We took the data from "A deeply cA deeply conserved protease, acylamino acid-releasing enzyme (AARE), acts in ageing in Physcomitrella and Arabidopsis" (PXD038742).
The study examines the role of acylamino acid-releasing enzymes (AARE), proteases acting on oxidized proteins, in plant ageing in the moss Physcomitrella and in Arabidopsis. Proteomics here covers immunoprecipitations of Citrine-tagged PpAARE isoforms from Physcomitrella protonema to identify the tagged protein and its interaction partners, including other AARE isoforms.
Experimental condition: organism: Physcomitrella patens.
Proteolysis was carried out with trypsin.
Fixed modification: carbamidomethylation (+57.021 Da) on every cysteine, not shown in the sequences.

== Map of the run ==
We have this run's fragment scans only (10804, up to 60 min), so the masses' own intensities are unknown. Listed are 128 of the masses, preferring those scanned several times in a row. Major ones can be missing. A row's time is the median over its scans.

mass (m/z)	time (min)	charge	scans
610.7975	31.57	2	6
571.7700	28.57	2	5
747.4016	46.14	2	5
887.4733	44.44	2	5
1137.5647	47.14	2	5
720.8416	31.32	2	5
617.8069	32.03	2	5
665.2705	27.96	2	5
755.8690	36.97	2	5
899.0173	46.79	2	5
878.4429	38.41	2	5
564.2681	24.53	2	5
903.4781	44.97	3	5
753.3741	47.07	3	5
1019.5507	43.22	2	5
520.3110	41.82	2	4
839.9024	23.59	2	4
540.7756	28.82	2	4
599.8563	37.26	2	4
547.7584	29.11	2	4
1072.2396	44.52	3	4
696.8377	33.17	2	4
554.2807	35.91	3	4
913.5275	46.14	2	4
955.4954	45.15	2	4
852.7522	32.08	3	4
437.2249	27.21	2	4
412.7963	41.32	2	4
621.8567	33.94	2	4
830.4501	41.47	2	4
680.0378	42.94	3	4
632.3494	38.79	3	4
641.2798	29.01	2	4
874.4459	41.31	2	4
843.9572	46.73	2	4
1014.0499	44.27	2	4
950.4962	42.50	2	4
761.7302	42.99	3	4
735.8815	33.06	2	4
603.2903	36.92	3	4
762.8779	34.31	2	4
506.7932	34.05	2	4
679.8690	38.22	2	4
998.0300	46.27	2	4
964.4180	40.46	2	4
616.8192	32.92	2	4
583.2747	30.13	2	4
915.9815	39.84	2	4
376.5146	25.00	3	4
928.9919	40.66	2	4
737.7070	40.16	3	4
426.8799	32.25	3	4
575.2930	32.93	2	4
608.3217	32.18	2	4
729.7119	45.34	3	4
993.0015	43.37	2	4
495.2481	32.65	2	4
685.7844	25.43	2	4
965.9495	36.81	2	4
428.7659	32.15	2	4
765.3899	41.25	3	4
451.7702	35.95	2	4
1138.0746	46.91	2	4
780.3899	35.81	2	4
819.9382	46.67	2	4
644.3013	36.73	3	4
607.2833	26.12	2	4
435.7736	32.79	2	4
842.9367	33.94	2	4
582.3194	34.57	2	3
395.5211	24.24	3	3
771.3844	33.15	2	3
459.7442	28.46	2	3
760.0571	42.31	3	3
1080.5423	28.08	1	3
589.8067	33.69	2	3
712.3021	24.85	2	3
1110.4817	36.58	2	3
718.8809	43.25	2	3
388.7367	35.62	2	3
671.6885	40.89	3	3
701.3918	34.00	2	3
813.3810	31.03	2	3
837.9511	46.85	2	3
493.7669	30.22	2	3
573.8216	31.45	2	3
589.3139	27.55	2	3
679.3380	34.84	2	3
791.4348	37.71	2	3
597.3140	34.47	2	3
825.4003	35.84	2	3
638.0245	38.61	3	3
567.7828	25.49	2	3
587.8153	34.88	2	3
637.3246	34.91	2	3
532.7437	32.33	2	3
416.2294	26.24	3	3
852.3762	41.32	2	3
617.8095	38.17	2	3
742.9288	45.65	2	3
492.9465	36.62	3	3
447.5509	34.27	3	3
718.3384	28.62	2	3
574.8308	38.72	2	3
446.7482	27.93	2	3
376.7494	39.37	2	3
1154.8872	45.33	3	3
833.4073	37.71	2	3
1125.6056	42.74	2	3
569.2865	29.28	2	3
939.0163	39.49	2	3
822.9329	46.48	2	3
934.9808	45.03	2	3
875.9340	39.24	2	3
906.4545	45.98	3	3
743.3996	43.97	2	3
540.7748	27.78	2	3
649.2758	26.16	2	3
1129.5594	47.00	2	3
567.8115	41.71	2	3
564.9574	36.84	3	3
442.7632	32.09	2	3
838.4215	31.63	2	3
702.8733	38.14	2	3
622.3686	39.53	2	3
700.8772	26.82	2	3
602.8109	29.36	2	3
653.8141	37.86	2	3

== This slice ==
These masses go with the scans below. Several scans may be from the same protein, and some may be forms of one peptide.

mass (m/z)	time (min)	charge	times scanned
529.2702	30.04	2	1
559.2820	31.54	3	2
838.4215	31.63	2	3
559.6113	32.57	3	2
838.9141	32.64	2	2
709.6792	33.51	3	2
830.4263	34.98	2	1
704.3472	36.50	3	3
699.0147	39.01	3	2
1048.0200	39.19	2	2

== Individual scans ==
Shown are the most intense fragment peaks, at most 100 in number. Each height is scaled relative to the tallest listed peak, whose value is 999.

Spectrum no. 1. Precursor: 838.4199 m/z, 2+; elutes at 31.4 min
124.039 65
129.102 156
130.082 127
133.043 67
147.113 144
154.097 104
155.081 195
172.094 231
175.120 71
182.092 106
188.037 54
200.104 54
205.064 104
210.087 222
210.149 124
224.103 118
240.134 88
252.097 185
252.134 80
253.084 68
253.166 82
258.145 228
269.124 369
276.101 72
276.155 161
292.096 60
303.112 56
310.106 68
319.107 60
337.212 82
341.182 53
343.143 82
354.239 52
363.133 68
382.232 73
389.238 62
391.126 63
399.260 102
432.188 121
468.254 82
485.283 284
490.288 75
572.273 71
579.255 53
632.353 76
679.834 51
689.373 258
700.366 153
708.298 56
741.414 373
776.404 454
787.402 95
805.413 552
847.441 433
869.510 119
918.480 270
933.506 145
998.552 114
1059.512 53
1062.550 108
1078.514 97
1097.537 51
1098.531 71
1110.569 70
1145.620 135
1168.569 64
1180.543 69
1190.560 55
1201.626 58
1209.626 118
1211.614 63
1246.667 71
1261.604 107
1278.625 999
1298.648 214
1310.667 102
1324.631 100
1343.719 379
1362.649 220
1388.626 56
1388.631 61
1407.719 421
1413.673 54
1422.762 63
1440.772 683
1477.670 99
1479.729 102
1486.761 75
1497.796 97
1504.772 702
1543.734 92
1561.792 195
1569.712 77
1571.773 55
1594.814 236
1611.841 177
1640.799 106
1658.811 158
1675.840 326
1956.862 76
Peak labels:
- y_1+ +K, 147.113
- y_2+ +E, 276.155
- y_3+ +I, 389.238
- y_4+ +T, 490.288
- y_7+ +PAM(ox), 805.413
- y_8+ +K, 933.506
- y_9+ +E, 1062.550
- y_10+ +F, 1209.626
- y_11+ +T, 1310.667
- y_12+ +P, 1407.719
- y_13+ +P, 1504.772
- y_14+ +G, 1561.792
- b_3+ +NGP, 269.124
- y_1-H2O+, 129.102
- y_2-H2O+, 258.145
- y_7-CH4SO+, 741.414
- y_7-H2O+, 787.402
- y_8-CH4SO+, 869.510
- y_9-CH4SO+, 998.552
- y_10-CH4SO+, 1145.620
- y_11-CH4SO+, 1246.667
- y_12-CH4SO+, 1343.719
- y_13-CH4SO+, 1440.772
- y_13-H2O+, 1486.761
- y_14-CH4SO+, 1497.796
- b_3-NH3+, 252.097
- p+, 1675.840
- internal GPP, 252.134
- internal PPTFE, 572.273
- internal PPTFEK, 700.366
Possible peptides:
1) NGPPTFEKPAM(ox)TIEK (confidence 0.99)
From: Ribulose bisphosphate carboxylase/oxygenase activase, chloroplastic (LOC112286590, A9TBP0, Physcomitrium patens)

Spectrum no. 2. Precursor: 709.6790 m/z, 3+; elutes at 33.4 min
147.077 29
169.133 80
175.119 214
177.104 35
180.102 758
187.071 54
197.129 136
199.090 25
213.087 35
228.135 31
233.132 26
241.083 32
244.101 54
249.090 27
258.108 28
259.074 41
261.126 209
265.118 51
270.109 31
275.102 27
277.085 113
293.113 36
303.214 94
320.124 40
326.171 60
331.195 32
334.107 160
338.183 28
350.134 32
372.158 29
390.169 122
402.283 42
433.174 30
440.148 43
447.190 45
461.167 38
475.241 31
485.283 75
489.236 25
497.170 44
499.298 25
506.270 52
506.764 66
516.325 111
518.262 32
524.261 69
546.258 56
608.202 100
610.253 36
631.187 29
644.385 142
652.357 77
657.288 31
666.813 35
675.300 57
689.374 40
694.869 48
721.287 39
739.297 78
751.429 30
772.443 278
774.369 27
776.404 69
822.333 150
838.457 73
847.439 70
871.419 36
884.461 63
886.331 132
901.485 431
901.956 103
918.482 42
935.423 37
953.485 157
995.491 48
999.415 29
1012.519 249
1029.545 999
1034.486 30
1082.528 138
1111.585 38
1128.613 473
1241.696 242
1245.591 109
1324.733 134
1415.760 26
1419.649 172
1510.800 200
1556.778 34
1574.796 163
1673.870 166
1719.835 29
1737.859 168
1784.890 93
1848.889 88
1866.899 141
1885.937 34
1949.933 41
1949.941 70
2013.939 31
Peak labels:
- y_1+ +R, 175.119
- y_2+ +K, 303.214
- y_3+ +V, 402.283
- y_4+ +N, 516.325
- y_5+ +Q, 644.385
- y_6+ +Q, 772.443
- y_7+ +E, 901.485
- y_8+ +Q, 1029.545
- y_9+ +V, 1128.613
- y_10+ +L, 1241.696
- y_11++ +M(ox), 694.869
- y_13+ +GE, 1574.796
- y_14+ +Y, 1737.859
- y_15+ +E, 1866.899
- y_16+ +M(ox), 2013.939
- b_2+ +LM(ox), 261.126
- b_3+ +E, 390.169
- b_5+ +YG, 610.253
- b_6+ +E, 739.297
- b_7+ +M(ox), 886.331
- b_8+ +L, 999.415
- y_4-NH3+, 499.298
- y_7-NH3+, 884.461
- y_8-NH3+, 1012.519
- y_8-H2O++, 506.270
- y_8-NH3++, 506.764
- y_9-NH3+, 1111.585
- y_11-CH4SO+, 1324.733
- y_13-CH4SO+, 1510.800
- y_13-H2O+, 1556.778
- y_14-CH4SO+, 1673.870
- y_14-H2O+, 1719.835
- y_15-H2O+, 1848.889
- y_16-CH4SO+, 1949.941
- b_2-CH4SO+, 197.129
- b_3-CH4SO+, 326.171
- b_3-H2O+, 372.158
- b_4-CH4SO+, 489.236
- b_5-CH4SO+, 546.258
- b_6-CH4SO+, 675.300
- b_6-H2O+, 721.287
- b_7-CH4SO+, 822.333
- b_8-CH4SO+, 935.423
- b_9-CH4SO+, 1034.486
- b_12-CH4SO+, 1419.649
- a_2+, 233.132
- internal GE, 187.071
- internal VQ, 228.135
- internal M(ox)E-CO, 249.090
- internal QE, 258.108
- internal M(ox)E-H2O, 259.074
- internal EY-CO, 265.118
- internal EY-H2O, 275.102
- internal M(ox)E, 277.085
- internal EY, 293.113
- internal GEM(ox), 334.107
- internal EYG, 350.134
- internal M(ox)EY, 440.148
- internal GEM(ox)L, 447.190
- internal M(ox)EYG, 497.170
Possible peptides:
1) LM(ox)EYGEM(ox)LVQEQQNVKR (confidence 0.99)
From: Ribulose bisphosphate carboxylase/oxygenase activase, chloroplastic (LOC112286590, A9TBP0, Physcomitrium patens)

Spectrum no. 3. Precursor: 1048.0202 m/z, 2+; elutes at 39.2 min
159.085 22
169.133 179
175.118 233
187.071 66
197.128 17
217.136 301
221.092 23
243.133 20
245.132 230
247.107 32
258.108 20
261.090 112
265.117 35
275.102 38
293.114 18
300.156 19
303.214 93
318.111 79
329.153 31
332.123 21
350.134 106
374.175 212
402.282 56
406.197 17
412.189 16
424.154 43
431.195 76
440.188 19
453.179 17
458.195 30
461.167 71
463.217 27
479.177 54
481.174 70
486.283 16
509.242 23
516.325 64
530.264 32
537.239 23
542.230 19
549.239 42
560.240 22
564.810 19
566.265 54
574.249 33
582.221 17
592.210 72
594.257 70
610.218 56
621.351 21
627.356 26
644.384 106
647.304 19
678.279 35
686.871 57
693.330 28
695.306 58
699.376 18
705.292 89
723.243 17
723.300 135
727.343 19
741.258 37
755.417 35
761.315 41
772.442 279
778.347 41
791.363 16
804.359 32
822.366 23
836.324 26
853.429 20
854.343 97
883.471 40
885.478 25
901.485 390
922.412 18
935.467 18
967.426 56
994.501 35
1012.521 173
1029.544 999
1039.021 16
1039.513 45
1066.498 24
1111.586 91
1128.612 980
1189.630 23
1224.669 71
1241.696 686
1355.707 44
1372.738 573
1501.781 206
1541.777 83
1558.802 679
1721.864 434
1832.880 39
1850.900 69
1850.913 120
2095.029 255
Against scan 2, the neutral mass is about 31.99 Da lighter. Shared peaks include scan 2's y_3+, y_4+, y_5+, y_6+, y_7+, y_8+, y_9+ and y_10+. Shifted by that mass: scan 2's b_7+ to 854.343, b_8+ to 967.426.
Peak labels:
- y_1+ +R, 175.118
- y_2+ +K, 303.214
- y_3+ +V, 402.282
- y_4+ +N, 516.325
- y_5+ +Q, 644.384
- y_6+ +Q, 772.442
- y_7+ +E, 901.485
- y_8+ +Q, 1029.544
- y_9+ +V, 1128.612
- y_9++, 564.810
- y_10+ +L, 1241.696
- y_10++, 621.351
- y_11+ +M, 1372.738
- y_11++, 686.871
- y_12+ +E, 1501.781
- y_13+ +G, 1558.802
- y_14+ +Y, 1721.864
- y_15+ +E, 1850.913
- b_2+ +LM, 245.132
- b_3+ +E, 374.175
- b_4+ +Y, 537.239
- b_5+ +G, 594.257
- b_6+ +E, 723.300
- b_7+ +M, 854.343
- b_8+ +L, 967.426
- b_9+ +V, 1066.498
- y_5-NH3+, 627.356
- y_6-NH3+, 755.417
- y_7-H2O+, 883.471
- y_8-NH3+, 1012.521
- y_9-NH3+, 1111.586
- y_10-NH3+, 1224.669
- y_11-NH3+, 1355.707
- y_13-NH3+, 1541.777
- y_15-H2O+, 1832.880
- b_6-H2O+, 705.292
- b_7-H2O+, 836.324
- a_2+, 217.136
- a_4+, 509.242
- a_5+, 566.265
- a_6+, 695.306
- p-H2O++, 1039.021
- p-NH3++, 1039.513
- p+, 2095.029
- internal GE, 187.071
- internal YG, 221.092
- internal QE, 258.108
- internal ME, 261.090
- internal EY-CO, 265.117
- internal EY-H2O, 275.102
- internal EY, 293.114
- internal GEM, 318.111
- internal EYG-H2O, 332.123
- internal EYG, 350.134
- internal MEY, 424.154
- internal GEML, 431.195
- internal EYGE, 479.177
- internal MEYG, 481.174
Possible peptides:
1) LMEYGEMLVQEQQNVKR (confidence 0.99)
From: Ribulose bisphosphate carboxylase/oxygenase activase, chloroplastic (LOC112286590, A9TBP0, Physcomitrium patens)

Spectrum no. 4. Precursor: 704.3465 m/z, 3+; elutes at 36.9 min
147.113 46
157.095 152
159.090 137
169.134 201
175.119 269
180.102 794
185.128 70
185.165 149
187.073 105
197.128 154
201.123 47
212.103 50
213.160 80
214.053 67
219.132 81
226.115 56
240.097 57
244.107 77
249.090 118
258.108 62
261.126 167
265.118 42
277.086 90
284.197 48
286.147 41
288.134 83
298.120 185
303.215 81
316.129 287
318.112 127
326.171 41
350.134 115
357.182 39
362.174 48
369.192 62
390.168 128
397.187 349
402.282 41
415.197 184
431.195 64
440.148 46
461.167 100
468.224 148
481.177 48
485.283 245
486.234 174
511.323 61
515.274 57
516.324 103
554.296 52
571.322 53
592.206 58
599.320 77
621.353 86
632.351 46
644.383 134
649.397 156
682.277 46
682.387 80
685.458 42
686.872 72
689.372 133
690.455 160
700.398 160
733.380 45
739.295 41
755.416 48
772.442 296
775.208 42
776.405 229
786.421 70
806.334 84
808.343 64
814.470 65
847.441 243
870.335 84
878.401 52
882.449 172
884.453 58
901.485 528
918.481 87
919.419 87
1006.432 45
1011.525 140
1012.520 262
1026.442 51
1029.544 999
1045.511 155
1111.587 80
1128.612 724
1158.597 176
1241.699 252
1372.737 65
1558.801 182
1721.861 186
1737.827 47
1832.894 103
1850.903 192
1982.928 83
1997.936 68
Relative to scan 2, the neutral mass is about 16.00 Da lighter. Shared peaks include that scan's y_3+, y_4+, y_5+, y_6+, y_7+, y_8+, y_9+ and y_10+. Shifted by that mass, divided by the ion's charge: scan 2's b_7+ to 870.335, y_11++ to 686.872, y_13+ to 1558.801, y_14+ to 1721.861, y_15+ to 1850.903.
Peak labels:
- y_1+ +R, 175.119
- y_2+ +K, 303.215
- y_3+ +V, 402.282
- y_4+ +N, 516.324
- y_5+ +Q, 644.383
- y_6+ +Q, 772.442
- y_7+ +E, 901.485
- y_8+ +Q, 1029.544
- y_8++, 515.274
- y_9+ +V, 1128.612
- y_10+ +L, 1241.699
- y_10++, 621.353
- y_11+ +M, 1372.737
- y_11++, 686.872
- y_13+ +GE, 1558.801
- y_14+ +Y, 1721.861
- y_15+ +E, 1850.903
- y_16+ +M(ox), 1997.936
- b_2+ +LM(ox), 261.126
- b_3+ +E, 390.168
- b_6+ +YGE, 739.295
- b_7+ +M, 870.335
- y_6-NH3+, 755.416
- y_7-NH3+, 884.453
- y_8-H2O+, 1011.525
- y_8-NH3+, 1012.520
- y_9-NH3+, 1111.587
- y_15-H2O+, 1832.894
- b_2-CH4SO+, 197.128
- b_3-CH4SO+, 326.171
- b_7-CH4SO+, 806.334
- b_8-CH4SO+, 919.419
- a_3+, 362.174
- internal LV-CO, 185.165
- internal GE, 187.073
- internal LV, 213.160
- internal QE-H2O, 240.097
- internal M(ox)E-CO, 249.090
- internal QE, 258.108
- internal M(ox)E, 277.086
- internal GEM, 318.112
- internal EYG, 350.134
- internal GEML, 431.195
- internal M(ox)EY, 440.148
- internal YGEM, 481.177
Possible peptides:
1) LM(ox)EYGEMLVQEQQNVKR (confidence 0.99)
From: Ribulose bisphosphate carboxylase/oxygenase activase, chloroplastic (LOC112286590, A9TBP0, Physcomitrium patens)

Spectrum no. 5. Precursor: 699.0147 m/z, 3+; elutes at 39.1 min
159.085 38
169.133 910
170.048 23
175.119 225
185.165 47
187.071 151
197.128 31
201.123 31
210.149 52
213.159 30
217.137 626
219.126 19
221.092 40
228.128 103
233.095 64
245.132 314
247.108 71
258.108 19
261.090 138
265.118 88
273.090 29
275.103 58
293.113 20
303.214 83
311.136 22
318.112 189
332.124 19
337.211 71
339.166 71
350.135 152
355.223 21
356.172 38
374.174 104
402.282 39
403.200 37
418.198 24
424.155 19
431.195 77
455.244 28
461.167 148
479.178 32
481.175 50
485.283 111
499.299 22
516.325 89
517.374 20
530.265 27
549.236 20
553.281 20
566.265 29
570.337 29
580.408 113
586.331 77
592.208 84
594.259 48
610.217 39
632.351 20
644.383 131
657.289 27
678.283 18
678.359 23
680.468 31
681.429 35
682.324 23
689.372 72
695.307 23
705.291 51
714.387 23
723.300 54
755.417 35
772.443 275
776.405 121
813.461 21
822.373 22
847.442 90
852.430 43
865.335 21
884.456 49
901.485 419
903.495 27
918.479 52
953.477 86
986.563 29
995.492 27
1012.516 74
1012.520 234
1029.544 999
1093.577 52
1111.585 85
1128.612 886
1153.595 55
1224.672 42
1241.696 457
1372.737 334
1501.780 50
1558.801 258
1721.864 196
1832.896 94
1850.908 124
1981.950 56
Same neutral mass as scan 3, at another charge and at about the same time. The peaks in common include that scan's y_8+, y_9+, y_10+, y_11+, y_12+, y_13+, y_14+ and y_15+.
Peak labels:
- y_1+ +R, 175.119
- y_2+ +K, 303.214
- y_3+ +V, 402.282
- y_4+ +N, 516.325
- y_5+ +Q, 644.383
- y_6+ +Q, 772.443
- y_7+ +E, 901.485
- y_8+ +Q, 1029.544
- y_9+ +V, 1128.612
- y_10+ +L, 1241.696
- y_11+ +M, 1372.737
- y_12+ +E, 1501.780
- y_13+ +G, 1558.801
- y_14+ +Y, 1721.864
- y_15+ +E, 1850.908
- y_16+ +M, 1981.950
- b_2+ +LM, 245.132
- b_3+ +E, 374.174
- b_5+ +YG, 594.259
- b_6+ +E, 723.300
- y_4-NH3+, 499.299
- y_6-NH3+, 755.417
- y_7-NH3+, 884.456
- y_8-NH3+, 1012.516
- y_9-NH3+, 1111.585
- y_10-NH3+, 1224.672
- y_11-NH3++, 678.359
- y_14-H2O++, 852.430
- y_15-H2O+, 1832.896
- b_6-H2O+, 705.291
- a_2+, 217.137
- a_5+, 566.265
- a_6+, 695.307
- internal LV-CO, 185.165
- internal GE, 187.071
- internal LV, 213.159
- internal YG, 221.092
- internal ME-CO, 233.095
- internal QE, 258.108
- internal ME, 261.090
- internal EY-CO, 265.118
- internal EY-H2O, 275.103
- internal EY, 293.113
- internal GEM, 318.112
- internal EYG-H2O, 332.124
- internal EYG, 350.135
- internal MEY, 424.155
- internal GEML, 431.195
- internal EYGE, 479.178
- internal MEYG, 481.175
Possible peptides:
1) LMEYGEMLVQEQQNVKR (confidence 0.99)
From: Ribulose bisphosphate carboxylase/oxygenase activase, chloroplastic (LOC112286590, A9TBP0, Physcomitrium patens)

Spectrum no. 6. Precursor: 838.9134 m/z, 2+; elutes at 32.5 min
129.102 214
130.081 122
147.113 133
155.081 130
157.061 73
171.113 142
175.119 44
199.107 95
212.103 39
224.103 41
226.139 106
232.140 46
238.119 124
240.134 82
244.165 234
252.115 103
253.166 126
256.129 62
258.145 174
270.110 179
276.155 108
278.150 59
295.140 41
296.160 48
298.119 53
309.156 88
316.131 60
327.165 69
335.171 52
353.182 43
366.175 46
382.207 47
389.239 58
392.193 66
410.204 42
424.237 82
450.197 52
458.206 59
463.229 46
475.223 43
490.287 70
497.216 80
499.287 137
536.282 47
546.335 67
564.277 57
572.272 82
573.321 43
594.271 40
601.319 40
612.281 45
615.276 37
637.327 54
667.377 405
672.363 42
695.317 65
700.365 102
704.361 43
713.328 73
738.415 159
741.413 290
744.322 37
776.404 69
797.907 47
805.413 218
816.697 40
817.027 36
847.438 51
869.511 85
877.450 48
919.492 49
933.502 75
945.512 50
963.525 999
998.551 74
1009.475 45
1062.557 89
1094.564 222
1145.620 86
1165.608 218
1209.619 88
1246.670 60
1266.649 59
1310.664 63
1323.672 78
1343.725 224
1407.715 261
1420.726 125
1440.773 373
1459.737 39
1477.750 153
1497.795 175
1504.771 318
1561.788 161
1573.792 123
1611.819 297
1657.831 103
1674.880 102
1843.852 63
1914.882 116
Peak labels:
- y_1+ +K, 147.113
- y_2+ +E, 276.155
- y_3+ +I, 389.239
- y_4+ +T, 490.287
- y_5+ +M(ox), 637.327
- y_7+ +PA, 805.413
- y_8+ +K, 933.502
- y_9+ +E, 1062.557
- y_10+ +F, 1209.619
- y_11+ +T, 1310.664
- y_12+ +P, 1407.715
- y_12++, 704.361
- y_13+ +P, 1504.771
- y_14+ +G, 1561.788
- b_3+ +DGP, 270.110
- b_6+ +PTF, 615.276
- b_7+ +E, 744.322
- b_11++, 594.271
- y_1-H2O+, 129.102
- y_2-H2O+, 258.145
- y_5-CH4SO+, 573.321
- y_7-CH4SO+, 741.413
- y_8-CH4SO+, 869.511
- y_9-CH4SO+, 998.551
- y_10-CH4SO+, 1145.620
- y_11-CH4SO+, 1246.670
- y_12-CH4SO+, 1343.725
- y_12-CH4SO++, 672.363
- y_13-CH4SO+, 1440.773
- y_14-CH4SO+, 1497.795
- b_5-H2O+, 450.197
- internal PPT-H2O, 278.150
- internal PPT, 296.160
- internal PAM(ox), 316.131
- internal PPTFE, 572.272
- internal PPTFEK, 700.365
Possible peptides:
1) DGPPTFEKPAM(ox)TIEK (confidence 0.99)
From: Ribulose bisphosphate carboxylase/oxygenase activase, chloroplastic (LOC112286590, A9TBP0, Physcomitrium patens) (or a close relative)
Another precursor seems to contribute: TPGPGTAMPQAPAGPTPK/2 at m/z 838.42, with b_2+ 199.107, y_2+ 244.165, b_3+ 256.129, b_4+ 353.182, b_5+ 410.204, y_5+ 499.287, y_7+ 667.377, b_8+ 713.328, y_8+ 738.415, y_10+ 963.525, b_11+ 1009.475, y_11+ 1094.564, y_12+ 1165.608, y_13+ 1266.649, y_14+ 1323.672, y_15+ 1420.726, y_16+ 1477.750

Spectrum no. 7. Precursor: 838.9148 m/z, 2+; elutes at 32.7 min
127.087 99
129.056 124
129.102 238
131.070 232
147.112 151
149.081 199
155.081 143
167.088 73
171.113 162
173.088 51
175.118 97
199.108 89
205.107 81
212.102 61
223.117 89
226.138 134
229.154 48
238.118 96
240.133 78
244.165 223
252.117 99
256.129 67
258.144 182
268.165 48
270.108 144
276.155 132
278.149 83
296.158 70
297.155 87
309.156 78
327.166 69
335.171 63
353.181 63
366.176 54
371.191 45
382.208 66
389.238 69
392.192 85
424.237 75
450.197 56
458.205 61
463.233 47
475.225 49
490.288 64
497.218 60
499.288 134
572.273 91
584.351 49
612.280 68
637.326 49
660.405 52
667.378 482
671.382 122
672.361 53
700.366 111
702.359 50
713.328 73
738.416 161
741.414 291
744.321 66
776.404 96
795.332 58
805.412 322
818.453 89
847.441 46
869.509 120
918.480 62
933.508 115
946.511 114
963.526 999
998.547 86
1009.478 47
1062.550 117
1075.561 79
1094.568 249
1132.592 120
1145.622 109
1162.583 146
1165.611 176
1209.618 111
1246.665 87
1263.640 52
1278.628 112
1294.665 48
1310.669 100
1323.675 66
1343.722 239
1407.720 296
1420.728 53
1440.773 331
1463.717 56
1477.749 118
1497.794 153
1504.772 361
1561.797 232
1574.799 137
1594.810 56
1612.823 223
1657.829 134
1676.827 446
Same precursor as scan 6 and at about the same time. Shared peaks include that scan's y_7+, y_8+, y_9+, y_10+, y_11+, y_12+, y_13+ and y_14+.
Peak labels:
- y_1+ +K, 147.112
- y_2+ +E, 276.155
- y_3+ +I, 389.238
- y_4+ +T, 490.288
- y_5+ +M(ox), 637.326
- y_7+ +PA, 805.412
- y_8+ +K, 933.508
- y_9+ +E, 1062.550
- y_10+ +F, 1209.618
- y_11+ +T, 1310.669
- y_12+ +P, 1407.720
- y_13+ +P, 1504.772
- y_14+ +G, 1561.797
- b_3+ +DGP, 270.108
- b_7+, 744.321
- y_1-H2O+, 129.102
- y_2-H2O+, 258.144
- y_7-CH4SO+, 741.414
- y_8-CH4SO+, 869.509
- y_9-CH4SO+, 998.547
- y_10-CH4SO+, 1145.622
- y_11-CH4SO+, 1246.665
- y_12-CH4SO+, 1343.722
- y_13-CH4SO+, 1440.773
- y_14-CH4SO+, 1497.794
- b_5-H2O+, 450.197
- p+, 1676.827
- internal PPT-H2O, 278.149
- internal PPT, 296.158
- internal PPTFE, 572.273
- internal PPTFEK, 700.366
Possible peptides:
1) DGPPTFEKPAM(ox)TIEK (confidence 0.99)
From: Ribulose bisphosphate carboxylase/oxygenase activase, chloroplastic (LOC112286590, A9TBP0, Physcomitrium patens) (or a close relative)
Another precursor seems to contribute: TPGPGTAMPQAPAGPTPK/2 at m/z 838.42, with b_2+ 199.108, y_2+ 244.165, b_3+ 256.129, b_4+ 353.181, y_5+ 499.288, y_7+ 667.378, b_8+ 713.328, y_8+ 738.416, y_10+ 963.526, b_11+ 1009.478, y_11+ 1094.568, y_12+ 1165.611, y_14+ 1323.675, y_15+ 1420.728, y_16+ 1477.749, y_17+ 1574.799

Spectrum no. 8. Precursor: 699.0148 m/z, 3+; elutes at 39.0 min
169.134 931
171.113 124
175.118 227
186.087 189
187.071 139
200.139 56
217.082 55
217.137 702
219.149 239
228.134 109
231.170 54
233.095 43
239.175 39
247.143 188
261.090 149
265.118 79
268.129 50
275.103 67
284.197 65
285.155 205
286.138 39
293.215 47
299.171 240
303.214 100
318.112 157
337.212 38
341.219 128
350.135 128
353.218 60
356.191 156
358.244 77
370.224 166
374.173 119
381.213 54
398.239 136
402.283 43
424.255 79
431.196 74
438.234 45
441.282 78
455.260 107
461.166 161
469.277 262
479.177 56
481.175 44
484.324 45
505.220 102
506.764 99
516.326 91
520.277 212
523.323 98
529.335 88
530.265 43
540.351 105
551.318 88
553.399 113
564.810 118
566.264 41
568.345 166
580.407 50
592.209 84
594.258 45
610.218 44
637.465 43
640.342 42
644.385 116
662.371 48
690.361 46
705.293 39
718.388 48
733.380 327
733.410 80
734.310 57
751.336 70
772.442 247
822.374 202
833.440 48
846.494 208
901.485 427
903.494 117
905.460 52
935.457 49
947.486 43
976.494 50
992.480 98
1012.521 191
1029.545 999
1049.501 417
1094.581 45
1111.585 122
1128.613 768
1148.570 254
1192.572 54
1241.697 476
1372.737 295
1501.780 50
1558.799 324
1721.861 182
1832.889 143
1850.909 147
The same precursor as scan 5 and at about the same time. Shared peaks include scan 5's y_8+, y_9+, y_10+, y_11+, y_12+, y_13+, y_14+ and y_15+.
Peak labels:
- y_1+ +R, 175.118
- y_2+ +K, 303.214
- y_3+ +V, 402.283
- y_4+ +N, 516.326
- y_5+ +Q, 644.385
- y_6+ +Q, 772.442
- y_7+ +E, 901.485
- y_8+ +Q, 1029.545
- y_9+ +V, 1128.613
- y_9++, 564.810
- y_10+ +L, 1241.697
- y_11+ +M, 1372.737
- y_12+ +E, 1501.780
- y_13+ +G, 1558.799
- y_14+ +Y, 1721.861
- y_15+ +E, 1850.909
- b_3+ +LME, 374.173
- b_5+ +YG, 594.258
- y_8-NH3+, 1012.521
- y_8-NH3++, 506.764
- y_9-NH3+, 1111.585
- y_15-H2O+, 1832.889
- b_6-H2O+, 705.293
- a_2+, 217.137
- a_5+, 566.264
- internal GE, 187.071
- internal VQ-CO, 200.139
- internal VQ, 228.134
- internal ME-CO, 233.095
- internal ME, 261.090
- internal GEM, 318.112
- internal LVQ, 341.219
- internal EYG, 350.135
- internal GEML, 431.196
- internal EYGE, 479.177
- internal MEYG, 481.175
Possible peptides:
1) LMEYGEMLVQEQQNVKR (confidence 0.99)
From: Ribulose bisphosphate carboxylase/oxygenase activase, chloroplastic (LOC112286590, A9TBP0, Physcomitrium patens)

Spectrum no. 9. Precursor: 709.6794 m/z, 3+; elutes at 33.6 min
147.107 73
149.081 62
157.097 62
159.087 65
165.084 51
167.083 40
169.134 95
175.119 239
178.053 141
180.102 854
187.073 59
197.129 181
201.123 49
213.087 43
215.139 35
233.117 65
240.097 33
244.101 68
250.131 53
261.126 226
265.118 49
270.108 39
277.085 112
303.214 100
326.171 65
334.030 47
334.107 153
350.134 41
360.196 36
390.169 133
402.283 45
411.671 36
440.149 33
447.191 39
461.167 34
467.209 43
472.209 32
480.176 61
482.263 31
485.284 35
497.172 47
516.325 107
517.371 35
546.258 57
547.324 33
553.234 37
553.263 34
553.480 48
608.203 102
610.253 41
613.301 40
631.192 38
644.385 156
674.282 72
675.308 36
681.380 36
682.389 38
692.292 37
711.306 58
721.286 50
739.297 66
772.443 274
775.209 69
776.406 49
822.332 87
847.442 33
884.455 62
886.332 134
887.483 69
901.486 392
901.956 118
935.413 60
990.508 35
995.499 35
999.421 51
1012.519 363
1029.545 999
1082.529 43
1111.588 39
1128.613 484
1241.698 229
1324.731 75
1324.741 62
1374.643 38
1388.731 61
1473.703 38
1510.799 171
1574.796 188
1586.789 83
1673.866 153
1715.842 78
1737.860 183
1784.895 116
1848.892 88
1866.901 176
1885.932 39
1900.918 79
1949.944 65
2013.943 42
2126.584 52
The same precursor as scan 2 and at about the same time. Recurring here: that scan's y_7+, y_8+, y_9+, y_10+, y_13+, y_14+, y_15+ and y_16+.
Peak labels:
- y_1+ +R, 175.119
- y_2+ +K, 303.214
- y_3+ +V, 402.283
- y_4+ +N, 516.325
- y_5+ +Q, 644.385
- y_6+ +Q, 772.443
- y_7+ +E, 901.486
- y_8+ +Q, 1029.545
- y_9+ +V, 1128.613
- y_10+ +L, 1241.698
- y_11+ +M(ox), 1388.731
- y_13+ +GE, 1574.796
- y_14+ +Y, 1737.860
- y_15+ +E, 1866.901
- y_16+ +M(ox), 2013.943
- b_2+ +LM(ox), 261.126
- b_3+ +E, 390.169
- b_4+ +Y, 553.234
- b_5+ +G, 610.253
- b_6+ +E, 739.297
- b_7+ +M(ox), 886.332
- b_8+ +L, 999.421
- y_7-NH3+, 884.455
- y_8-NH3+, 1012.519
- y_9-NH3+, 1111.588
- y_11-CH4SO+, 1324.731
- y_13-CH4SO+, 1510.799
- y_14-CH4SO+, 1673.866
- y_15-H2O+, 1848.892
- y_16-CH4SO+, 1949.944
- b_2-CH4SO+, 197.129
- b_3-CH4SO+, 326.171
- b_5-CH4SO+, 546.258
- b_6-H2O+, 721.286
- b_7-CH4SO+, 822.332
- b_8-CH4SO+, 935.413
- a_6+, 711.306
- internal GE, 187.073
- internal M(ox)E, 277.085
- internal GEM(ox), 334.107
- internal EYG, 350.134
- internal M(ox)LV, 360.196
- internal M(ox)EY, 440.149
- internal GEM(ox)L, 447.191
- internal M(ox)EYG, 497.172
Possible peptides:
1) LM(ox)EYGEM(ox)LVQEQQNVKR (confidence 0.99)
From: Ribulose bisphosphate carboxylase/oxygenase activase, chloroplastic (LOC112286590, A9TBP0, Physcomitrium patens)

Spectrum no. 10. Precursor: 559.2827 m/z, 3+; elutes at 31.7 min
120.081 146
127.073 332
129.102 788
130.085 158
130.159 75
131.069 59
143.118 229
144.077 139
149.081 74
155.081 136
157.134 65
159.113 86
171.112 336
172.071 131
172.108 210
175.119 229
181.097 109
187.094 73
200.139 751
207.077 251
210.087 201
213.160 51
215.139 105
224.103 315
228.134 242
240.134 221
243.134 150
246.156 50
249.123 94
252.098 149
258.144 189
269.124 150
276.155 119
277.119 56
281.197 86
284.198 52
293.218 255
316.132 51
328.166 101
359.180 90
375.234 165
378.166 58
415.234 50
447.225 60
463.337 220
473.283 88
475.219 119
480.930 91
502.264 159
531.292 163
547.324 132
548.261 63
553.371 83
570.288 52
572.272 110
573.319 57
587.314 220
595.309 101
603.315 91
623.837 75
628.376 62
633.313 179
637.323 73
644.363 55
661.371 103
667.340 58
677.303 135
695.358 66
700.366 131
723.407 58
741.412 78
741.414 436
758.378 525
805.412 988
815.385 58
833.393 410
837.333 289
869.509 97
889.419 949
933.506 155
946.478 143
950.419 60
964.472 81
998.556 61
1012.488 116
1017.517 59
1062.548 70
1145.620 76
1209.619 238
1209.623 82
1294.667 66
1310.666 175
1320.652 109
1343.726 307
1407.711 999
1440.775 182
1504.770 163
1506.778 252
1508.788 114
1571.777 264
Same neutral mass as scan 1, at another charge and at about the same time. The peaks in common include scan 1's y_2+, y_7+, y_8+, y_9+, y_10+, y_11+, y_12+ and y_13+.
Peak labels:
- y_2+ +EK, 276.155
- y_5+ +M(ox)TI, 637.323
- y_7+ +PA, 805.412
- y_8+ +K, 933.506
- y_9+ +E, 1062.548
- y_10+ +F, 1209.619
- y_11+ +T, 1310.666
- y_12+ +P, 1407.711
- y_13+ +P, 1504.770
- y_13+++, 502.264
- b_2+ +NG, 172.071
- b_3+ +P, 269.124
- y_1-H2O+, 129.102
- y_1-NH3+, 130.085
- y_2-H2O+, 258.144
- y_6-CH4SO+, 644.363
- y_7-CH4SO+, 741.414
- y_8-CH4SO+, 869.509
- y_9-CH4SO+, 998.556
- y_10-CH4SO+, 1145.620
- y_12-CH4SO+, 1343.726
- y_12-H2O++, 695.358
- y_13-CH4SO+, 1440.775
- b_3-NH3+, 252.098
- a_2+, 144.077
- internal PAM(ox), 316.132
- internal TFE, 378.166
- internal PTFE, 475.219
- internal PPTFE, 572.272
- internal PTFEK, 603.315
- internal PPTFEK, 700.366
- imm. F, 120.081
Possible peptides:
1) NGPPTFEKPAM(ox)TIEK (confidence 0.99)
From: Ribulose bisphosphate carboxylase/oxygenase activase, chloroplastic (LOC112286590, A9TBP0, Physcomitrium patens)
Another precursor seems to contribute: VALEACVQAR/2 at m/z 558.80, with b_2+ 171.112, y_1+ 175.119, y_2+ 246.156, b_3+ 284.198, y_4+ 473.283, y_5+ 633.313, y_7+ 833.393, y_8+ 946.478, y_9+ 1017.517

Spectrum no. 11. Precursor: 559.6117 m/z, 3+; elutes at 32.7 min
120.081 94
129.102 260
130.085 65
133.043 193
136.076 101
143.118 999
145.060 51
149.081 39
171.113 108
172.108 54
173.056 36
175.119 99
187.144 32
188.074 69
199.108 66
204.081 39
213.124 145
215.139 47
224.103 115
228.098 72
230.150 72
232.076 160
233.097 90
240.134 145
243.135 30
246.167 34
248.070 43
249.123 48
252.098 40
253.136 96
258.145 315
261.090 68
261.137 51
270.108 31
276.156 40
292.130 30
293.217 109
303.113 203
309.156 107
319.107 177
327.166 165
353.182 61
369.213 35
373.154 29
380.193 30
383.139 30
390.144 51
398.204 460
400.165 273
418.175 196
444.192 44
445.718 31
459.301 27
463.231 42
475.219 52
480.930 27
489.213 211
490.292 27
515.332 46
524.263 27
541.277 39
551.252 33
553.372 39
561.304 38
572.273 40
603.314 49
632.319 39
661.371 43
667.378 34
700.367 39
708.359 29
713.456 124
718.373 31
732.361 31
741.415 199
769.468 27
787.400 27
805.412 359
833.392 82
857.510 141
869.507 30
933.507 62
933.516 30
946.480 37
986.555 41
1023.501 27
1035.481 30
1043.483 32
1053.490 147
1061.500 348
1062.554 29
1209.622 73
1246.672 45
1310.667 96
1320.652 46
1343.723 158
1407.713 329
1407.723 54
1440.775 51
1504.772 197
The same neutral mass as scan 6, at another charge and at about the same time. Recurring here: that scan's y_4+, y_7+, y_8+, y_9+, y_10+, y_11+, y_12+ and y_13+.
Peak labels:
- y_2+ +EK, 276.156
- y_4+ +TI, 490.292
- y_6+ +AM(ox), 708.359
- y_7+ +P, 805.412
- y_8+ +K, 933.507
- y_9+ +E, 1062.554
- y_10+ +F, 1209.622
- y_11+ +T, 1310.667
- y_12+ +P, 1407.723
- y_13+ +P, 1504.772
- b_2+ +DG, 173.056
- b_3+ +P, 270.108
- y_1-H2O+, 129.102
- y_1-NH3+, 130.085
- y_2-H2O+, 258.145
- y_7-CH4SO+, 741.415
- y_7-H2O+, 787.400
- y_8-CH4SO+, 869.507
- y_11-CH4SO+, 1246.672
- y_12-CH4SO+, 1343.723
- y_13-CH4SO+, 1440.775
- b_3-H2O+, 252.098
- a_2+, 145.060
- imm. F, 120.081
Possible peptides:
1) DGPPTFEKPAM(ox)TIEK (confidence 0.99)
From: Ribulose bisphosphate carboxylase/oxygenase activase, chloroplastic (LOC112286590, A9TBP0, Physcomitrium patens) (or a close relative)

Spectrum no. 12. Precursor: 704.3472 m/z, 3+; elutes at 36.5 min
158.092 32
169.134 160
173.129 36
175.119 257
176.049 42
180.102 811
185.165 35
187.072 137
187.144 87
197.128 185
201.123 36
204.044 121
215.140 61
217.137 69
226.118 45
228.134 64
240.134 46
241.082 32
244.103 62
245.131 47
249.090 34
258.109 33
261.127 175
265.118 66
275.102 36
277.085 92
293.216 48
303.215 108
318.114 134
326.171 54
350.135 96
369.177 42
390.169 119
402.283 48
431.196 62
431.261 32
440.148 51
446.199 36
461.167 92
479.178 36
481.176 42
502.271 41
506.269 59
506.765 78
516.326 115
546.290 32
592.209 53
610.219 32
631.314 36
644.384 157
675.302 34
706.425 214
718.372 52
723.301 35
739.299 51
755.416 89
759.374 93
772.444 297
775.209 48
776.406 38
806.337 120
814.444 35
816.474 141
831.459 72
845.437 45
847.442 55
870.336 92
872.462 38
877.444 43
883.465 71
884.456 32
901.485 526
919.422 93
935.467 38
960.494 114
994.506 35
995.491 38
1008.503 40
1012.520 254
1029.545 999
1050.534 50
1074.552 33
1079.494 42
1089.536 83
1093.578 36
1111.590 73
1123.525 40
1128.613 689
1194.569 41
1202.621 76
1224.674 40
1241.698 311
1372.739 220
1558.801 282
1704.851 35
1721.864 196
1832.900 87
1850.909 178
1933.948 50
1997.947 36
The same precursor as scan 4 and at about the same time. Recurring here: that scan's y_8+, y_9+, y_10+, y_11+, y_13+, y_14+, y_15+ and y_16+.
Peak labels:
- y_1+ +R, 175.119
- y_2+ +K, 303.215
- y_3+ +V, 402.283
- y_4+ +N, 516.326
- y_5+ +Q, 644.384
- y_6+ +Q, 772.444
- y_7+ +E, 901.485
- y_8+ +Q, 1029.545
- y_9+ +V, 1128.613
- y_10+ +L, 1241.698
- y_11+ +M, 1372.739
- y_13+ +GE, 1558.801
- y_14+ +Y, 1721.864
- y_15+ +E, 1850.909
- y_16+ +M(ox), 1997.947
- b_2+ +LM(ox), 261.127
- b_3+ +E, 390.169
- b_6+ +YGE, 739.299
- b_7+ +M, 870.336
- y_1-NH3+, 158.092
- y_6-NH3+, 755.416
- y_7-NH3+, 884.456
- y_8-NH3+, 1012.520
- y_8-H2O++, 506.269
- y_8-NH3++, 506.765
- y_9-NH3+, 1111.590
- y_10-NH3+, 1224.674
- y_14-NH3+, 1704.851
- y_15-H2O+, 1832.900
- y_16-CH4SO+, 1933.948
- b_2-CH4SO+, 197.128
- b_3-CH4SO+, 326.171
- b_6-CH4SO+, 675.302
- b_7-CH4SO+, 806.337
- b_8-CH4SO+, 919.422
- internal GE, 187.072
- internal ML-CO, 217.137
- internal VQ, 228.134
- internal ML, 245.131
- internal M(ox)E-CO, 249.090
- internal QE, 258.109
- internal M(ox)E, 277.085
- internal GEM, 318.114
- internal EYG, 350.135
- internal GEML, 431.196
- internal M(ox)EY, 440.148
- internal EYGE, 479.178
- internal YGEM, 481.176
Possible peptides:
1) LM(ox)EYGEMLVQEQQNVKR (confidence 0.99)
From: Ribulose bisphosphate carboxylase/oxygenase activase, chloroplastic (LOC112286590, A9TBP0, Physcomitrium patens)

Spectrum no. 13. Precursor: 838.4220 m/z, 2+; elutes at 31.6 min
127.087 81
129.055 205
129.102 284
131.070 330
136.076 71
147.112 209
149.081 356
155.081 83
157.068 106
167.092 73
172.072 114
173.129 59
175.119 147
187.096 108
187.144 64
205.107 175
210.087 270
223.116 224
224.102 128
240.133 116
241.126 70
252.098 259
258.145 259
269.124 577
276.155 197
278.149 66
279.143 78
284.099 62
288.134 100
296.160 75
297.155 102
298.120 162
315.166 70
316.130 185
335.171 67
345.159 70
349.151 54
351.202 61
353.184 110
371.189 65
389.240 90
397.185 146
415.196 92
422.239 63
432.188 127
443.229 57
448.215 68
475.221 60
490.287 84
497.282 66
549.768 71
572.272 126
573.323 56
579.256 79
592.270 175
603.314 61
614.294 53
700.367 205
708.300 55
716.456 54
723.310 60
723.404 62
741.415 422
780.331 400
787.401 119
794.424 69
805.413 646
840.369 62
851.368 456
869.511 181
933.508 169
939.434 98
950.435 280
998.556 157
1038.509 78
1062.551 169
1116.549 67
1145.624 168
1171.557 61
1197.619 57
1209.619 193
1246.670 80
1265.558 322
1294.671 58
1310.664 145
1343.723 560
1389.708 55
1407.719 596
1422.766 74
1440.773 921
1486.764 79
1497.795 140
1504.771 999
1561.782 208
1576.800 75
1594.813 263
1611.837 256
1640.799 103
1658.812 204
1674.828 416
Same neutral mass as scan 10, in a different charge state and at about the same time. Recurring here: scan 10's y_2+, y_7+, y_8+, y_9+, y_10+, y_11+, y_12+ and y_13+.
Peak labels:
- y_1+ +K, 147.112
- y_2+ +E, 276.155
- y_3+ +I, 389.240
- y_4+ +T, 490.287
- y_7+ +PAM(ox), 805.413
- y_8+ +K, 933.508
- y_9+ +E, 1062.551
- y_10+ +F, 1209.619
- y_11+ +T, 1310.664
- y_12+ +P, 1407.719
- y_13+ +P, 1504.771
- y_14+ +G, 1561.782
- b_2+ +NG, 172.072
- b_3+ +P, 269.124
- b_6+ +PTF, 614.294
- y_1-H2O+, 129.102
- y_2-H2O+, 258.145
- y_5-CH4SO+, 573.323
- y_7-CH4SO+, 741.415
- y_7-H2O+, 787.401
- y_8-CH4SO+, 869.511
- y_9-CH4SO+, 998.556
- y_10-CH4SO+, 1145.624
- y_11-CH4SO+, 1246.670
- y_12-CH4SO+, 1343.723
- y_12-H2O+, 1389.708
- y_13-CH4SO+, 1440.773
- y_13-H2O+, 1486.764
- y_14-CH4SO+, 1497.795
- b_3-NH3+, 252.098
- b_4-NH3+, 349.151
- internal PPT-H2O, 278.149
- internal PPT, 296.160
- internal PAM(ox), 316.130
- internal GPPT, 353.184
- internal PPTF, 443.229
- internal PTFE, 475.221
- internal PPTFE, 572.272
- internal PTFEK, 603.314
- internal PPTFEK, 700.367
Possible peptides:
1) NGPPTFEKPAM(ox)TIEK (confidence 0.99)
From: Ribulose bisphosphate carboxylase/oxygenase activase, chloroplastic (LOC112286590, A9TBP0, Physcomitrium patens)

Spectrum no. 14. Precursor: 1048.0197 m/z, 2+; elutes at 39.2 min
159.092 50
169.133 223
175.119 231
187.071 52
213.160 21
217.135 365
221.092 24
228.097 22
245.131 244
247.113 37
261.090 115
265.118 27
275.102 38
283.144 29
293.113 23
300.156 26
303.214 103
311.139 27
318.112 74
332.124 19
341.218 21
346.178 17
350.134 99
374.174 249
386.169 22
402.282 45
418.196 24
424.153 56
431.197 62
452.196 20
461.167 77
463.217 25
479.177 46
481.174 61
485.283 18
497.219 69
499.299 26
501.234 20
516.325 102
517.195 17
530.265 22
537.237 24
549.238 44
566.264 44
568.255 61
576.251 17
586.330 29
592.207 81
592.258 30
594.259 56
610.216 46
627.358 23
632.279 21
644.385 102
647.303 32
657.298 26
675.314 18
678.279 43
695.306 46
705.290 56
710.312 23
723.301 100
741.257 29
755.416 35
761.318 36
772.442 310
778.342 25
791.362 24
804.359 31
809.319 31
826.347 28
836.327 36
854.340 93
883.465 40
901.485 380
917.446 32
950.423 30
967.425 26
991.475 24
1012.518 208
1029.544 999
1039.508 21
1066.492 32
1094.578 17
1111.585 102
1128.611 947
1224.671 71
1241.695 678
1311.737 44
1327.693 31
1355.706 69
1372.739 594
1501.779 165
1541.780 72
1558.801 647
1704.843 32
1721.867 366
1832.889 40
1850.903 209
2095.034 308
Same precursor as scan 3 and at about the same time. Shared peaks include that scan's y_8+, y_9+, y_10+, y_11+, y_12+, y_13+, y_14+ and y_15+.
Peak labels:
- y_1+ +R, 175.119
- y_2+ +K, 303.214
- y_3+ +V, 402.282
- y_4+ +N, 516.325
- y_5+ +Q, 644.385
- y_6+ +Q, 772.442
- y_7+ +E, 901.485
- y_8+ +Q, 1029.544
- y_9+ +V, 1128.611
- y_10+ +L, 1241.695
- y_11+ +M, 1372.739
- y_12+ +E, 1501.779
- y_13+ +G, 1558.801
- y_14+ +Y, 1721.867
- y_15+ +E, 1850.903
- y_16++ +M, 991.475
- b_2+ +LM, 245.131
- b_3+ +E, 374.174
- b_4+ +Y, 537.237
- b_5+ +G, 594.259
- b_6+ +E, 723.301
- b_7+ +M, 854.340
- b_8+ +L, 967.425
- b_9+ +V, 1066.492
- y_4-NH3+, 499.299
- y_5-NH3+, 627.358
- y_6-NH3+, 755.416
- y_8-NH3+, 1012.518
- y_9-NH3+, 1111.585
- y_10-NH3+, 1224.671
- y_11-NH3+, 1355.706
- y_13-NH3+, 1541.780
- y_14-NH3+, 1704.843
- y_15-H2O+, 1832.889
- y_15-NH3++, 917.446
- b_5-H2O+, 576.251
- b_6-H2O+, 705.290
- b_7-H2O+, 836.327
- a_2+, 217.135
- a_3+, 346.178
- a_5+, 566.264
- a_6+, 695.306
- a_7+, 826.347
- p-NH3++, 1039.508
- p+, 2095.034
- internal GE, 187.071
- internal LV, 213.160
- internal YG, 221.092
- internal ME, 261.090
- internal EY-CO, 265.118
- internal EY-H2O, 275.102
- internal EY, 293.113
- internal GEM, 318.112
- internal EYG-H2O, 332.124
- internal LVQ, 341.218
- internal EYG, 350.134
- internal QEQ, 386.169
- internal MEY, 424.153
- internal GEML, 431.197
- internal EYGE, 479.177
- internal MEYG, 481.174
Possible peptides:
1) LMEYGEMLVQEQQNVKR (confidence 0.99)
From: Ribulose bisphosphate carboxylase/oxygenase activase, chloroplastic (LOC112286590, A9TBP0, Physcomitrium patens)

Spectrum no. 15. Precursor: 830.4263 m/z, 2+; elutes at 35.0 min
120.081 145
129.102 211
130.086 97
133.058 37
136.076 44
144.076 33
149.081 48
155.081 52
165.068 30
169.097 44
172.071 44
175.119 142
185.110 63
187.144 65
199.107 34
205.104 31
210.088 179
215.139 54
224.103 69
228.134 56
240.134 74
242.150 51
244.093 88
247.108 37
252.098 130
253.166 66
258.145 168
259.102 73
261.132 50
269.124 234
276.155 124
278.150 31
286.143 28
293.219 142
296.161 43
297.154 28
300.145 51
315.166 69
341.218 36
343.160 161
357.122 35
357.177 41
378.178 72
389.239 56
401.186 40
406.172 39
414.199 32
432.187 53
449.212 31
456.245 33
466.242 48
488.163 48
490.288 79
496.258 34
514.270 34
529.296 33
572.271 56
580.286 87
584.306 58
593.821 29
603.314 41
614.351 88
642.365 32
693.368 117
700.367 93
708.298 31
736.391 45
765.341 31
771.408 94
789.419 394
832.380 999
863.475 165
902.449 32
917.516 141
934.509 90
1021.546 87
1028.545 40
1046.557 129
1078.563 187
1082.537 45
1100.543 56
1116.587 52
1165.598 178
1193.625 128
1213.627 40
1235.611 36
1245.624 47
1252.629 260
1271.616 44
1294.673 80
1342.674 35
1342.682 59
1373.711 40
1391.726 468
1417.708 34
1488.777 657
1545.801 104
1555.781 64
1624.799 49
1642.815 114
Relative to scan 1, this peptide measures about 15.99 Da lighter. Shared peaks include that scan's b_3+, y_2+, y_3+ and y_4+. Shifted by that mass: scan 1's y_7+ to 789.419, y_8+ to 917.516, y_9+ to 1046.557, y_10+ to 1193.625, y_11+ to 1294.673.
Peak labels:
- y_2+ +EK, 276.155
- y_3+ +I, 389.239
- y_4+ +T, 490.288
- y_7+ +PAM, 789.419
- y_8+ +K, 917.516
- y_9+ +E, 1046.557
- y_10+ +F, 1193.625
- y_11+ +T, 1294.673
- y_12+ +P, 1391.726
- y_13+ +P, 1488.777
- y_14+ +G, 1545.801
- b_2+ +NG, 172.071
- b_3+ +P, 269.124
- b_12+, 1271.616
- y_1-H2O+, 129.102
- y_1-NH3+, 130.086
- y_2-H2O+, 258.145
- y_5-H2O+, 603.314
- y_7-H2O+, 771.408
- y_9-H2O+, 1028.545
- y_12-H2O+, 1373.711
- b_3-NH3+, 252.098
- b_5-H2O+, 449.212
- a_2+, 144.076
- internal PPT-H2O, 278.150
- internal PPT, 296.161
- internal PAMT, 401.186
- internal PAMTI, 514.270
- internal PPTFE, 572.271
- internal PPTFEK, 700.367
- imm. F, 120.081
Possible peptides:
1) NGPPTFEKPAMTIEK (confidence 0.99)
From: Ribulose bisphosphate carboxylase/oxygenase activase, chloroplastic (LOC112286590, A9TBP0, Physcomitrium patens)

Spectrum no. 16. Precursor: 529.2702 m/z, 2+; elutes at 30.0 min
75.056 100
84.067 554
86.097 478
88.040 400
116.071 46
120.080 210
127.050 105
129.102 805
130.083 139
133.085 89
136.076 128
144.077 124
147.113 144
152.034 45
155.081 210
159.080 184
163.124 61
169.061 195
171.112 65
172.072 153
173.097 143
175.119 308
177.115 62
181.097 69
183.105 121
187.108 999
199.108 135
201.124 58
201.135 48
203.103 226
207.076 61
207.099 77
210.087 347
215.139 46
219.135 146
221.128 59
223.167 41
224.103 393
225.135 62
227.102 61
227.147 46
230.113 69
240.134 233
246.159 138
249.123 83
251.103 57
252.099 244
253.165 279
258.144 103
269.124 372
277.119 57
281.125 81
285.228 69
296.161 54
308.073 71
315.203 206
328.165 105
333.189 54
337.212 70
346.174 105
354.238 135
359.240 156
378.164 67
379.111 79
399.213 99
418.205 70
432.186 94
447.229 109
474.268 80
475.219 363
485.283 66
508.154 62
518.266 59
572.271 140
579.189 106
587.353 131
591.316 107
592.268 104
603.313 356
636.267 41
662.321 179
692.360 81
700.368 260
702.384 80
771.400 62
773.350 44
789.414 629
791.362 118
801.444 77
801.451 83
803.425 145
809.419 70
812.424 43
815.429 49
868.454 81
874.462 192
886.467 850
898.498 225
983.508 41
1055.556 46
Relative to scan 15, the neutral mass is about 602.31 Da lighter. The peaks in common include scan 15's b_2+ and b_3+. Shifted by that mass: that scan's y_7+ to 187.108 (y_2+ here), y_8+ to 315.203 (y_3+ here), y_10+ to 591.316 (y_5+ here), y_11+ to 692.360 (y_6+ here), y_12+ to 789.414 (y_7+ here).
Peak labels:
- y_2+ +PA, 187.108
- y_3+ +K, 315.203
- y_5+ +FE, 591.316
- y_5++, 296.161
- y_6+ +T, 692.360
- y_7+ +P, 789.414
- y_8+ +P, 886.467
- b_2+ +NG, 172.072
- b_3+ +P, 269.124
- y_7-H2O+, 771.400
- y_8-H2O+, 868.454
- b_3-NH3+, 252.099
- a_2+, 144.077
- internal PTF-H2O, 328.165
- internal PTF, 346.174
- internal TFE, 378.164
- internal PTFE, 475.219
- internal PPTFE, 572.271
- internal PTFEK, 603.313
- internal PPTFEK, 700.368
- imm. F, 120.080
Possible peptides:
1) NGPPTFEKPA (confidence 0.99)
From: Ribulose bisphosphate carboxylase/oxygenase activase, chloroplastic (LOC112286590, A9TBP0, Physcomitrium patens)

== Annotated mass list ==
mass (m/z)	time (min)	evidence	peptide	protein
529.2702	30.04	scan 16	NGPPTFEKPA	Ribulose bisphosphate carboxylase/oxygenase activase, chloroplastic (A9TBP0)
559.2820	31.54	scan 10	NGPPTFEKPAM(ox)TIEK	Ribulose bisphosphate carboxylase/oxygenase activase, chloroplastic (A9TBP0)
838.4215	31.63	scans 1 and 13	NGPPTFEKPAM(ox)TIEK	Ribulose bisphosphate carboxylase/oxygenase activase, chloroplastic (A9TBP0)
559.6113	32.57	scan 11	DGPPTFEKPAM(ox)TIEK	Ribulose bisphosphate carboxylase/oxygenase activase, chloroplastic (A9TBP0) (or a close relative)
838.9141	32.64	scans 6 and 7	DGPPTFEKPAM(ox)TIEK	Ribulose bisphosphate carboxylase/oxygenase activase, chloroplastic (A9TBP0) (or a close relative)
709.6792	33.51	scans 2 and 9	LM(ox)EYGEM(ox)LVQEQQNVKR	Ribulose bisphosphate carboxylase/oxygenase activase, chloroplastic (A9TBP0)
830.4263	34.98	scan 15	NGPPTFEKPAMTIEK	Ribulose bisphosphate carboxylase/oxygenase activase, chloroplastic (A9TBP0)
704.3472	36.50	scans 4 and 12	LM(ox)EYGEMLVQEQQNVKR	Ribulose bisphosphate carboxylase/oxygenase activase, chloroplastic (A9TBP0)
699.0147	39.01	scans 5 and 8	LMEYGEMLVQEQQNVKR	Ribulose bisphosphate carboxylase/oxygenase activase, chloroplastic (A9TBP0)
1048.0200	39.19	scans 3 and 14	LMEYGEMLVQEQQNVKR	Ribulose bisphosphate carboxylase/oxygenase activase, chloroplastic (A9TBP0)

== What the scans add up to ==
- Scans 1, 2, 3, 4, 5, 6, 7, 8, 9, 10, 11, 12, 13, 14, 15 and 16: 4 peptides of Ribulose bisphosphate carboxylase/oxygenase activase, chloroplastic (LOC112286590, A9TBP0, Physcomitrium patens). These scans cover residues 378-409 of its 445 residues. 1 of the peptides could also come from a close relative.